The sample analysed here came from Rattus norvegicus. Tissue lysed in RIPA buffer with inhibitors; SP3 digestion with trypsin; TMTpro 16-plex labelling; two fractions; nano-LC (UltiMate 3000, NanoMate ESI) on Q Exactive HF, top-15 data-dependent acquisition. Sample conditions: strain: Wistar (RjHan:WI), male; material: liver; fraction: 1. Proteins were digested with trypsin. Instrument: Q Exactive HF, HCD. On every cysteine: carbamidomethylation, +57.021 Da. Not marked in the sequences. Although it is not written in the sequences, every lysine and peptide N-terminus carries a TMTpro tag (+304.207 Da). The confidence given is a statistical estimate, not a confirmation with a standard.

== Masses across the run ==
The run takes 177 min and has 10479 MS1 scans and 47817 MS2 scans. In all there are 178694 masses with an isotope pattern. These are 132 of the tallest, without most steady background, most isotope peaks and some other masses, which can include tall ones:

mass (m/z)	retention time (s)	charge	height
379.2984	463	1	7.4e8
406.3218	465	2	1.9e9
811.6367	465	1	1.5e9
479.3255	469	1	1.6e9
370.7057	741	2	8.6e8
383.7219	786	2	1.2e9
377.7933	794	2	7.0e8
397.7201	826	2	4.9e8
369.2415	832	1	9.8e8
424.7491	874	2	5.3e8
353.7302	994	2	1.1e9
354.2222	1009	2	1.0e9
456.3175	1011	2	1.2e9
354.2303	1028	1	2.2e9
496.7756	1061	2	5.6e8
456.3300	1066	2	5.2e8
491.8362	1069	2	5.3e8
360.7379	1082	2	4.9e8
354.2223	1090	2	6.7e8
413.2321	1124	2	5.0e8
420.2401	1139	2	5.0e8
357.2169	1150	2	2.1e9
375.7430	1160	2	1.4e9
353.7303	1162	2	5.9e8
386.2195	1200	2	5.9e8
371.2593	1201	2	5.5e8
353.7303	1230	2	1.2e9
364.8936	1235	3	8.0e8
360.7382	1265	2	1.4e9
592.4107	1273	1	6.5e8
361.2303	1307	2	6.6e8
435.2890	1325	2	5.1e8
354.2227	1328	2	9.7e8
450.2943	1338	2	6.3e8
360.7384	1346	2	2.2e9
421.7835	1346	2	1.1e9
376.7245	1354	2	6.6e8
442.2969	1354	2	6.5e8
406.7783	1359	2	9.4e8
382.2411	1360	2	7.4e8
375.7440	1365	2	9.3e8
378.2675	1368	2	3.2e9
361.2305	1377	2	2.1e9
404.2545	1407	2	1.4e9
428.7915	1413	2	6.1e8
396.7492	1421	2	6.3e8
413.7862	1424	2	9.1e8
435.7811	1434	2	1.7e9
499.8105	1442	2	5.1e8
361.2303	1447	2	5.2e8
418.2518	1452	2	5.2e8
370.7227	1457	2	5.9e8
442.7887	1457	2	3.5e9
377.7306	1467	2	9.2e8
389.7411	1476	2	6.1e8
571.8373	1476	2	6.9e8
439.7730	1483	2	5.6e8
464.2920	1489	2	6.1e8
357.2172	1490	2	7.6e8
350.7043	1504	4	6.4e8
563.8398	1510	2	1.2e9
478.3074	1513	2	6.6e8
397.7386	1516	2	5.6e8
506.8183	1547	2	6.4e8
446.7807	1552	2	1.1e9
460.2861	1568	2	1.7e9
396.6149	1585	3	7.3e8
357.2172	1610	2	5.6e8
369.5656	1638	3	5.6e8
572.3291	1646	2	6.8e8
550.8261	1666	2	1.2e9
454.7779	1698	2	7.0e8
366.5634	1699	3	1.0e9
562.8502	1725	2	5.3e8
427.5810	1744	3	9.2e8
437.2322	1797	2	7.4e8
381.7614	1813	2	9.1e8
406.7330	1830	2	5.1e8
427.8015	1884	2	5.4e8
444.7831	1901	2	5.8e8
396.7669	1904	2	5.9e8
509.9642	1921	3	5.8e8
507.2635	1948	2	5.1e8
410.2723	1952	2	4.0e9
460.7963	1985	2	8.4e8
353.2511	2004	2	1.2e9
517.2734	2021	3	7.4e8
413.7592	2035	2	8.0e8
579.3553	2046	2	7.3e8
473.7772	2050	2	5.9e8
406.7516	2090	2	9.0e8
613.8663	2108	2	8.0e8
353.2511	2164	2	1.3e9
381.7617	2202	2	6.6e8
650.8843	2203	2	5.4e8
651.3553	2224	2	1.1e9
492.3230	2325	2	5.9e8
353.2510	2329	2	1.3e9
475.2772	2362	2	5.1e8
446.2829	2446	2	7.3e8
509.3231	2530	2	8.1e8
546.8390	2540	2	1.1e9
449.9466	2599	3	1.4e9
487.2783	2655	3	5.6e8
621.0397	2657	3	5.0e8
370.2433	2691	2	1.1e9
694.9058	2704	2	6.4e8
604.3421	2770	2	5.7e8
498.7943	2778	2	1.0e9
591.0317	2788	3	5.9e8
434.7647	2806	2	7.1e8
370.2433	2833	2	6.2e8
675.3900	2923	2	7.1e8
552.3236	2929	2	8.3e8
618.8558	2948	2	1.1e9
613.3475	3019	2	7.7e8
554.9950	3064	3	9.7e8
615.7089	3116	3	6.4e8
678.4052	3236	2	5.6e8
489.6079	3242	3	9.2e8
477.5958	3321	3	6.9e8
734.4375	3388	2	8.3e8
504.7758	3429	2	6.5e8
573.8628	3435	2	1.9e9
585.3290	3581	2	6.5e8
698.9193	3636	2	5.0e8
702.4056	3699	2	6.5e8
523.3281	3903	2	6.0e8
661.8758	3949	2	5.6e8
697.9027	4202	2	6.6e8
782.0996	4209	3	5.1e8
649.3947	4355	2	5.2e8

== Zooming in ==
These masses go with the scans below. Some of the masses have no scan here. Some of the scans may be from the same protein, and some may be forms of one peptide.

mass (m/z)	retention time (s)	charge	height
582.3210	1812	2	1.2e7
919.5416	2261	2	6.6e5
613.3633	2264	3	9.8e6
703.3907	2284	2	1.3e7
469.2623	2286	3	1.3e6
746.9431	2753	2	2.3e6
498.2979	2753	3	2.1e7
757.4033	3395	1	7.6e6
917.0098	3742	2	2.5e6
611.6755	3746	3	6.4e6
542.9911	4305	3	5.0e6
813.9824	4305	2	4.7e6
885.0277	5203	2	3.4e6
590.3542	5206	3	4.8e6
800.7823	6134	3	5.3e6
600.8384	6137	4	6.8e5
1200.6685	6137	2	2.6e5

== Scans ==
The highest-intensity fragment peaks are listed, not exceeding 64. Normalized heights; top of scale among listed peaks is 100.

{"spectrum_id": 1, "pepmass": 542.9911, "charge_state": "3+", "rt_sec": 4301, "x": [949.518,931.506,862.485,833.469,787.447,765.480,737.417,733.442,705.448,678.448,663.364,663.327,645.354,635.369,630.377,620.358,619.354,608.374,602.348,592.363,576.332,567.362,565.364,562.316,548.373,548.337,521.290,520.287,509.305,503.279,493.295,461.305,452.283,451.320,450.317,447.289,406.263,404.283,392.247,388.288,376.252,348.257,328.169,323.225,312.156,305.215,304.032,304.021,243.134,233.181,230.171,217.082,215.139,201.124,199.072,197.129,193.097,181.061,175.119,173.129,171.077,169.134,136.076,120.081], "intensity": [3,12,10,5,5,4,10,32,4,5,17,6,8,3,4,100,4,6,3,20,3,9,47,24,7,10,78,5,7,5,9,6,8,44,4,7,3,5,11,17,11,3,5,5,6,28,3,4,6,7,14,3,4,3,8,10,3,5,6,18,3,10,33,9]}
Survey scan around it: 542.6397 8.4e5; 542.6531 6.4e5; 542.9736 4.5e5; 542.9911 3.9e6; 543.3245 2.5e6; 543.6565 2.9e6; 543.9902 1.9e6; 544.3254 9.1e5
Likeliest peptide: SEVLESLNK
Posterior probability: 99%
Source protein: Alpha-1-macroglobulin (A1m, Q63041)
Interpreted peaks:
173.129 → int. SL-CO
199.072 → int. ES-H2O
201.124 → int. SL
215.139 → int. LE-CO
217.082 → int. ES
243.134 → int. LE
305.215 → tag ion
392.247 → b1
451.320 → y1
493.295 → a2
503.279 → b2-H2O
521.290 → b2
548.337 → y2-NH3
565.364 → y2
592.363 → a3
602.348 → b3-H2O
620.358 → b3
678.448 → y3
705.448 → a4
733.442 → b4
765.480 → y4
862.485 → b5
931.506 → b6-H2O
949.518 → b6

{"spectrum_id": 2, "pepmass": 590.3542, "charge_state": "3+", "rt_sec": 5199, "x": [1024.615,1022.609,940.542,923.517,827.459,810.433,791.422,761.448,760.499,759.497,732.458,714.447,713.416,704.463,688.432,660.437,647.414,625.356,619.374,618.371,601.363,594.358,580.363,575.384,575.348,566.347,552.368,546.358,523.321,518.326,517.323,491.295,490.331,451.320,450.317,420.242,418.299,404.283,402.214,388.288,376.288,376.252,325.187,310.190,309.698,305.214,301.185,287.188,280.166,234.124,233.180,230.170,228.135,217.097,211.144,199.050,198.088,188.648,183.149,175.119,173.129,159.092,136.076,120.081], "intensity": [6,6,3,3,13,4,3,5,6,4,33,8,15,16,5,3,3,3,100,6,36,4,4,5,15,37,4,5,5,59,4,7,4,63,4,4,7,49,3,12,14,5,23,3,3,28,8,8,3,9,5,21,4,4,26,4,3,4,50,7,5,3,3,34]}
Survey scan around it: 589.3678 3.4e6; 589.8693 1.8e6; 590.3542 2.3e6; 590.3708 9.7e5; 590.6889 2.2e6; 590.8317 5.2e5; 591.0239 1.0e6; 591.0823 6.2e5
Likeliest peptide: VNTLPLNFDK
Posterior probability: 99%
Source protein: Alpha-1-macroglobulin (A1m, Q63041)
Interpreted peaks:
120.081 → immonium F
183.149 → int. LP-CO
211.144 → int. LP
228.135 → int. LN
305.214 → tag ion
325.187 → int. PLN
376.288 → a1
404.283 → b1
451.320 → y1
490.331 → a2
518.326 → b2
566.347 → y2
601.363 → b3-H2O
619.374 → b3
704.463 → a4
713.416 → y3
714.447 → b4-H2O
732.458 → b4
810.433 → y4-NH3
827.459 → y4
923.517 → y5-NH3
940.542 → y5

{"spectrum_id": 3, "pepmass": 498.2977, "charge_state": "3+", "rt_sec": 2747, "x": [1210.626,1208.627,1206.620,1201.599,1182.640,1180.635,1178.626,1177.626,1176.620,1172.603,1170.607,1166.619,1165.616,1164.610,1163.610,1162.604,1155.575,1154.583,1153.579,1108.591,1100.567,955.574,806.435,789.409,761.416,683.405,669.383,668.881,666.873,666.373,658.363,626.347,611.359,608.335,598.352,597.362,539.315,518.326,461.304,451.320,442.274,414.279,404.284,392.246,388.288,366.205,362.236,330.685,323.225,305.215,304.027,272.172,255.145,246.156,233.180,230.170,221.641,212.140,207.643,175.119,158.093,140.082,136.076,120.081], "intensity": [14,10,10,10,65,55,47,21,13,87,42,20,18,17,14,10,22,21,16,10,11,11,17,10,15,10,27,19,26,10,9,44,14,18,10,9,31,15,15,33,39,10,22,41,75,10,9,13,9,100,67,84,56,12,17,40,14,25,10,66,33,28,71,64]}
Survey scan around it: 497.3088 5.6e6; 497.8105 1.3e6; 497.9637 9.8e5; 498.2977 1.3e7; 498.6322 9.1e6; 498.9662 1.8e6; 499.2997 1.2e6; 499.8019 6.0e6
Likeliest peptide: SFSYKPR
Posterior probability: 99%
Source protein: Alpha-1-macroglobulin (A1m, Q63041)
Interpreted peaks:
120.081 → immonium F
136.076 → immonium Y
158.093 → y1-NH3
175.119 → y1
255.145 → y2-NH3
272.172 → y2
305.215 → tag ion
392.246 → b1
539.315 → b2
598.352 → a3
608.335 → b3-H2O
611.359 → b5++
626.347 → b3
683.405 → int. SYK
761.416 → a4
789.409 → b4

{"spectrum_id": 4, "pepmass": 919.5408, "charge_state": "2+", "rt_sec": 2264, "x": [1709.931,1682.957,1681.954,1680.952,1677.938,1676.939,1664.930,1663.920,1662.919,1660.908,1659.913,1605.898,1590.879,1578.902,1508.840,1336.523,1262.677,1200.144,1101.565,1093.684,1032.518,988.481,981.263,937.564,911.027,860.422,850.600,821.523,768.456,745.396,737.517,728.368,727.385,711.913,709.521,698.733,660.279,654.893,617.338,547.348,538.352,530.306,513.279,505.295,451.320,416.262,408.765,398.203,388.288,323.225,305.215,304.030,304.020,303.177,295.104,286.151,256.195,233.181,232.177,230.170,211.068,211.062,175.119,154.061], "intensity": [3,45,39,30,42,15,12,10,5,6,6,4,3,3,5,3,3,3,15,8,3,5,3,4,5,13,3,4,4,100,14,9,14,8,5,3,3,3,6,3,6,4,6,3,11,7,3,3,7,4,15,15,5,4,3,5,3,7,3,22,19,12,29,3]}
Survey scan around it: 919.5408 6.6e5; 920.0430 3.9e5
Likeliest peptide: KLQDQSNIQR
Posterior probability: 99%
Source protein: Alpha-1-macroglobulin (A1m, Q63041)
Interpreted peaks:
175.119 → y1
286.151 → y2-NH3
303.177 → y2
305.215 → tag ion
416.262 → y3
513.279 → y4-NH3
530.306 → y4
617.338 → y5
654.893 → b6++
709.521 → a1
711.913 → b7++
727.385 → y6-H2O
728.368 → y6-NH3
737.517 → b1
745.396 → y6
768.456 → b8++
850.600 → b2
860.422 → y7
911.027 → precursor-NH3++
988.481 → y8
1093.684 → b4
1101.565 → y9

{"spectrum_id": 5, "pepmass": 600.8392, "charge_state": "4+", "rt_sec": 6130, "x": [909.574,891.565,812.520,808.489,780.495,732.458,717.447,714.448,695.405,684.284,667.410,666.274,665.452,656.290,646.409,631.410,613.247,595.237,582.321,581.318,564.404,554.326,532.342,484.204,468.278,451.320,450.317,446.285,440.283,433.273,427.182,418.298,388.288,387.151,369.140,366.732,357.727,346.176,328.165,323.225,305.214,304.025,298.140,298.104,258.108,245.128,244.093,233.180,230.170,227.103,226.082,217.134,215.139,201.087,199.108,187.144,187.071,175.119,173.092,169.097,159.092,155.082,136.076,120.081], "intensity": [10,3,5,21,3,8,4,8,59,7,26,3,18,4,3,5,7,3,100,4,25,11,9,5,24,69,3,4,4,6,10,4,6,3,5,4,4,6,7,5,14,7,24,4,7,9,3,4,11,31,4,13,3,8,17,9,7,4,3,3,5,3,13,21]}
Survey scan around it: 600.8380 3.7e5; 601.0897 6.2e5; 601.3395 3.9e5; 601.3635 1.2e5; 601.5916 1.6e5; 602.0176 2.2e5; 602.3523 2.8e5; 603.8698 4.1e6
Likeliest peptide: YNILPEAEGEAPFTLK
Posterior probability: 99%
Source protein: Alpha-1-macroglobulin (A1m, Q63041)
Interpreted peaks:
120.081 → immonium F
136.076 → immonium Y
169.097 → int. AP
173.092 → int. EA-CO
187.071 → int. EG
187.144 → int. TL-CO
199.108 → int. PE-CO
201.087 → int. EA
215.139 → int. TL
217.134 → int. PF-CO
227.103 → int. PE
245.128 → int. PF
258.108 → int. AEG
298.140 → int. PEA
305.214 → tag ion
328.165 → int. PFT-H2O
346.176 → int. PFT
387.151 → int. EAEG
427.182 → int. PEAE
440.283 → a1
446.285 → y5-H2O++
451.320 → y1
468.278 → b1
484.204 → int. PEAEG
554.326 → a2
564.404 → y2
582.321 → b2
613.247 → int. PEAEGE
665.452 → y3
667.410 → a3
695.405 → b3
780.495 → a4
808.489 → b4
812.520 → y4
891.565 → y5-H2O
909.574 → y5

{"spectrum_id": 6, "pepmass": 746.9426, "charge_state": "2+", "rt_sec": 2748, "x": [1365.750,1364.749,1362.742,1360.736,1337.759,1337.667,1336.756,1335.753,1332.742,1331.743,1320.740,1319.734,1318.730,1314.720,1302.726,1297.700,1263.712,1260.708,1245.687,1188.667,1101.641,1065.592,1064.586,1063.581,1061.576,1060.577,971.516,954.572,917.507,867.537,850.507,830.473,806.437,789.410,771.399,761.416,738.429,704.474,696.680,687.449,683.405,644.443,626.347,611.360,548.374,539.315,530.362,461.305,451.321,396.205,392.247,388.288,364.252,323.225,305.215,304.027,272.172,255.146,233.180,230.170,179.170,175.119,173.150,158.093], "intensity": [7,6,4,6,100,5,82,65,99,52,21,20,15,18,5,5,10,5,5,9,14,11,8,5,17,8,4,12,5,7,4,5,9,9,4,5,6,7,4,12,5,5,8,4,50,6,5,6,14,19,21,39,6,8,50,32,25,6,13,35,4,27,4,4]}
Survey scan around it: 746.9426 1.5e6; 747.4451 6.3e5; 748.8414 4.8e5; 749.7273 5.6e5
The same neutral mass as scan 3, at another charge and at about the same time. Shared peaks include that scan's b1, b2, b3, b4, b5++, y1 and y2.
Likeliest peptide: SFSYKPR
Posterior probability: 99%
Source protein: Alpha-1-macroglobulin (A1m, Q63041)
Interpreted peaks:
158.093 → y1-NH3
175.119 → y1
255.146 → y2-NH3
272.172 → y2
305.215 → tag ion
364.252 → a1
392.247 → b1
539.315 → b2
611.360 → b5++
626.347 → b3
687.449 → y3-NH3
704.474 → y3
738.429 → precursor-NH3++
761.416 → a4
771.399 → b4-H2O
789.410 → b4
850.507 → y4-NH3
867.537 → y4
954.572 → y5
1101.641 → y6

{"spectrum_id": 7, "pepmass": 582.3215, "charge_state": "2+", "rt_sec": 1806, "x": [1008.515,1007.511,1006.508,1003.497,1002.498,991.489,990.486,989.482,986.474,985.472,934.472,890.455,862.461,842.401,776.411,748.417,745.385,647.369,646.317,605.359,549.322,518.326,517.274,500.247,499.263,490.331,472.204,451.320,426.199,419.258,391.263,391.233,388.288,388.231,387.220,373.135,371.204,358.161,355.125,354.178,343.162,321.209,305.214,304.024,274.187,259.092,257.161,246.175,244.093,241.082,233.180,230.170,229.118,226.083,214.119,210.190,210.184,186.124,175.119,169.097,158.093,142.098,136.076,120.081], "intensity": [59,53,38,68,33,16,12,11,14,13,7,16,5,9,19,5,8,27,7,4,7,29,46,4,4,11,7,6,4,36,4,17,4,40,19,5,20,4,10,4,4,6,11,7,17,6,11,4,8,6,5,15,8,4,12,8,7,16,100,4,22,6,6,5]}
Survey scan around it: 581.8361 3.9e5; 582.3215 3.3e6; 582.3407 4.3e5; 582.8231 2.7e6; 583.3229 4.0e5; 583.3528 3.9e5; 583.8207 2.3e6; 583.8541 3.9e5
Likeliest peptide: NVEENVR
Posterior probability: 99%
Source protein: Alpha-1-macroglobulin (A1m, Q63041)
Interpreted peaks:
158.093 → y1-NH3
175.119 → y1
186.124 → int. NV-CO
214.119 → int. NV
226.083 → int. EN-H2O
229.118 → int. VE
241.082 → int. EE-H2O
244.093 → int. EN
257.161 → y2-NH3
259.092 → int. EE
274.187 → y2
305.214 → tag ion
343.162 → int. ENV
355.125 → int. EEN-H2O
358.161 → int. VEE
371.204 → y3-NH3
373.135 → int. EEN
388.231 → y3
391.263 → a1
419.258 → b1
472.204 → int. VEEN
490.331 → a2
499.263 → y4-H2O
500.247 → y4-NH3
517.274 → y4
518.326 → b2
646.317 → y5
647.369 → b3
745.385 → y6
748.417 → a4
776.411 → b4
862.461 → a5
890.455 → b5

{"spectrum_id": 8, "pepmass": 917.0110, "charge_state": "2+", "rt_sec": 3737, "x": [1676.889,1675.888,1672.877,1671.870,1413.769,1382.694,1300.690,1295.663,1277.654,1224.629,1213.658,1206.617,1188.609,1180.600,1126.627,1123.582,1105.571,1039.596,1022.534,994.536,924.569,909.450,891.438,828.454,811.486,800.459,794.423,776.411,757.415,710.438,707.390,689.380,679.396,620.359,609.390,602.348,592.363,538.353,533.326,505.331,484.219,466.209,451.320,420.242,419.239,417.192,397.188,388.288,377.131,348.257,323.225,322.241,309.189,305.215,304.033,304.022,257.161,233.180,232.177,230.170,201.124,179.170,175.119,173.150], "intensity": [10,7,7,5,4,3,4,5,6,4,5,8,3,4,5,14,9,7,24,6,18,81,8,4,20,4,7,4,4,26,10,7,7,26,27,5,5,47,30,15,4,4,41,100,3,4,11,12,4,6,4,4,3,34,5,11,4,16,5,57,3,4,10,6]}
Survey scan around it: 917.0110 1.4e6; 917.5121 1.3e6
Likeliest peptide: DLSSSDLTTASK
Posterior probability: 99%
Source protein: Alpha-1-macroglobulin (A1m, Q63041)
Interpreted peaks:
201.124 → int. LS
305.215 → tag ion
377.131 → int. SSSD
420.242 → b1
451.320 → y1
505.331 → a2
533.326 → b2
538.353 → y2
592.363 → a3
602.348 → b3-H2O
609.390 → y3
620.359 → b3
679.396 → a4
689.380 → b4-H2O
707.390 → b4
710.438 → y4
776.411 → b5-H2O
794.423 → b5
811.486 → y5
891.438 → b6-H2O
909.450 → b6
924.569 → y6
994.536 → a7
1022.534 → b7
1039.596 → y7
1105.571 → b8-H2O
1123.582 → b8
1126.627 → y8
1206.617 → b9-H2O
1213.658 → y9
1224.629 → b9
1277.654 → b10-H2O
1295.663 → b10
1300.690 → y10
1382.694 → b11
1413.769 → y11

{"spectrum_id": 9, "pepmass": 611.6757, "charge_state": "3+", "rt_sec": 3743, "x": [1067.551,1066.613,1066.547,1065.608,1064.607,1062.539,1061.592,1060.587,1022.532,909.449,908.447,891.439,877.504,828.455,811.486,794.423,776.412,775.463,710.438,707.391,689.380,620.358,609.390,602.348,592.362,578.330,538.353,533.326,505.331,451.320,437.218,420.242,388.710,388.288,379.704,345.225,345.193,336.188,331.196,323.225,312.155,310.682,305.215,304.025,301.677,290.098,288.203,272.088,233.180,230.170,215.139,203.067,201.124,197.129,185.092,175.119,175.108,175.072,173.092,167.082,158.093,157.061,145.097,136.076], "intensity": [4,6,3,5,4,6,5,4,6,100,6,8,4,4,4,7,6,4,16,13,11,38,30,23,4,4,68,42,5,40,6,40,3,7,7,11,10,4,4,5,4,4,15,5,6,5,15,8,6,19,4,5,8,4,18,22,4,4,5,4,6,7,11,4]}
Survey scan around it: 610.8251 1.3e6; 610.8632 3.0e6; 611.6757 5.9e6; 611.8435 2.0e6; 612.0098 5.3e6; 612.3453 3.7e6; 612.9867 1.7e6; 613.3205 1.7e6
Same neutral mass as scan 8, in a different charge state and at about the same time. Recurring here: that scan's b5, b6, b7, y1, y2, y3, y4 and y5.
Likeliest peptide: DLSSSDLTTASK
Posterior probability: 99%
Source protein: Alpha-1-macroglobulin (A1m, Q63041)
Interpreted peaks:
145.097 → int. TA-CO
157.061 → int. SS-H2O
173.092 → int. TA
175.072 → int. SS
197.129 → int. LT-H2O
201.124 → int. LS
203.067 → int. SD
215.139 → int. LT
272.088 → int. SSD-H2O
290.098 → int. SSD
305.215 → tag ion
420.242 → b1
451.320 → y1
505.331 → a2
533.326 → b2
538.353 → y2
592.362 → a3
602.348 → b3-H2O
609.390 → y3
620.358 → b3
689.380 → b4-H2O
707.391 → b4
710.438 → y4
776.412 → b5-H2O
794.423 → b5
811.486 → y5
891.439 → b6-H2O
909.449 → b6
1022.532 → b7

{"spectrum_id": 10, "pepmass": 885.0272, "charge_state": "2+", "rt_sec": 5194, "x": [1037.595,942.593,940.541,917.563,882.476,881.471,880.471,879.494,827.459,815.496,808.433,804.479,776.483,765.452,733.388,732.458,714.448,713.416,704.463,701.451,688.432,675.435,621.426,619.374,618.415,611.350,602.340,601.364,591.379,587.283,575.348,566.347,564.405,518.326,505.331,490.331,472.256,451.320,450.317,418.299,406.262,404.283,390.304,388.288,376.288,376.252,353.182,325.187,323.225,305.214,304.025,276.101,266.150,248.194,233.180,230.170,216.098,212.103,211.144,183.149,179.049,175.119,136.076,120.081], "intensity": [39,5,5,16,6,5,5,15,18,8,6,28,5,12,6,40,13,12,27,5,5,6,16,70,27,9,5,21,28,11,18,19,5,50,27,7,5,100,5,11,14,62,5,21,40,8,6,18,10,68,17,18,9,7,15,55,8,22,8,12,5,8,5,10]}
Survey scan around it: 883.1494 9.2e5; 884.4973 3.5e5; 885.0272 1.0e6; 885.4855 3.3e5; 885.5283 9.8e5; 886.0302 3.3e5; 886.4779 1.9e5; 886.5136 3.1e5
The same neutral mass as scan 2, in a different charge state and at about the same time. The peaks in common include scan 2's b2, b3, b4, y1, y2, y3, y4 and y5.
Likeliest peptide: VNTLPLNFDK
Posterior probability: 99%
Source protein: Alpha-1-macroglobulin (A1m, Q63041)
Interpreted peaks:
120.081 → immonium F
183.149 → int. LP-CO
211.144 → int. LP
216.098 → int. NT
305.214 → tag ion
325.187 → int. PLN
376.288 → a1
404.283 → b1
451.320 → y1
472.256 → int. PLNF
490.331 → a2
518.326 → b2
566.347 → y2
587.283 → int. PLNFD
591.379 → a3
601.364 → b3-H2O
619.374 → b3
704.463 → a4
713.416 → y3
714.448 → b4-H2O
732.458 → b4
827.459 → y4
940.541 → y5
942.593 → b6
1037.595 → y6

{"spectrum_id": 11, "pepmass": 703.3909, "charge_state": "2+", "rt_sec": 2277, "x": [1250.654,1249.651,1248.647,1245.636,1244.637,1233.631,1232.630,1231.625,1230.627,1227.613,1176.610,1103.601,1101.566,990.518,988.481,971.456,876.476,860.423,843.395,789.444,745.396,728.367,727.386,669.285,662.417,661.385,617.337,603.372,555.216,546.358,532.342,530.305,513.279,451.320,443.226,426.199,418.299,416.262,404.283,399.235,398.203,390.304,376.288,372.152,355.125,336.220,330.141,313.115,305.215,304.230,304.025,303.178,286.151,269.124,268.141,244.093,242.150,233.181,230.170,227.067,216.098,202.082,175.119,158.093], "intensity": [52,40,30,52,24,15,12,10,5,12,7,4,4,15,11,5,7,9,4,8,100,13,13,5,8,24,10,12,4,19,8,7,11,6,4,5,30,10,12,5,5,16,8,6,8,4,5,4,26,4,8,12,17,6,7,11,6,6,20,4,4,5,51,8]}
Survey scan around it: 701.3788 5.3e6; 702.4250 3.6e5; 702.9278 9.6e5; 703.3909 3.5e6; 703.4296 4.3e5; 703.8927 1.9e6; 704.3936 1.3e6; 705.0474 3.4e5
Against scan 4, the neutral mass is about 432.30 Da lighter. The peaks in common include that scan's y1, y2, y3, y4, y5, y6, y7 and y8. Shifted by that mass: that scan's b2 to 418.299 (b1 here), b4 to 661.385 (b3 here).
Likeliest peptide: LQDQSNIQR
Posterior probability: 99%
Source protein: Alpha-1-macroglobulin (A1m, Q63041)
Interpreted peaks:
158.093 → y1-NH3
175.119 → y1
202.082 → int. SN
216.098 → int. QS
242.150 → int. IQ
244.093 → int. QD
286.151 → y2-NH3
303.178 → y2
305.215 → tag ion
330.141 → int. QSN
372.152 → int. QDQ
390.304 → a1
399.235 → y3-NH3
416.262 → y3
418.299 → b1
443.226 → int. QSNI
513.279 → y4-NH3
530.305 → y4
546.358 → b2
617.337 → y5
661.385 → b3
727.386 → y6-H2O
728.367 → y6-NH3
745.396 → y6
789.444 → b4
843.395 → y7-NH3
860.423 → y7
876.476 → b5
971.456 → y8-NH3
988.481 → y8
990.518 → b6
1103.601 → b7

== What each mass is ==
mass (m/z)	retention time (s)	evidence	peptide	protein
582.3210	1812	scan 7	NVEENVR	A1m
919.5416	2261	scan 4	KLQDQSNIQR	A1m
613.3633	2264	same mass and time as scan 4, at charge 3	KLQDQSNIQR	A1m
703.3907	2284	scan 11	LQDQSNIQR	A1m
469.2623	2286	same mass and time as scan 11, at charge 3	LQDQSNIQR	A1m
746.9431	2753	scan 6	SFSYKPR	A1m
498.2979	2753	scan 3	SFSYKPR	A1m
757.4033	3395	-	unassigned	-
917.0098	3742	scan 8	DLSSSDLTTASK	A1m
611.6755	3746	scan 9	DLSSSDLTTASK	A1m
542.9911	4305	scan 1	SEVLESLNK	A1m
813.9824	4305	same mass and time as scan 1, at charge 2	SEVLESLNK	A1m
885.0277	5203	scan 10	VNTLPLNFDK	A1m
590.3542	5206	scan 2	VNTLPLNFDK	A1m
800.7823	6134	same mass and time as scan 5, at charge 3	YNILPEAEGEAPFTLK	A1m
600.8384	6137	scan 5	YNILPEAEGEAPFTLK	A1m
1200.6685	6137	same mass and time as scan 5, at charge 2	YNILPEAEGEAPFTLK	A1m

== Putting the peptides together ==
- Scans 1, 2, 3, 4, 5, 6, 7, 8, 9, 10 and 11: 8 peptides of Alpha-1-macroglobulin (A1m, Q63041). These scans cover residues 1178-1186, 1202-1208, 1212-1218, 1245-1256, 1353-1378 and 1422-1431 of its 1500 residues.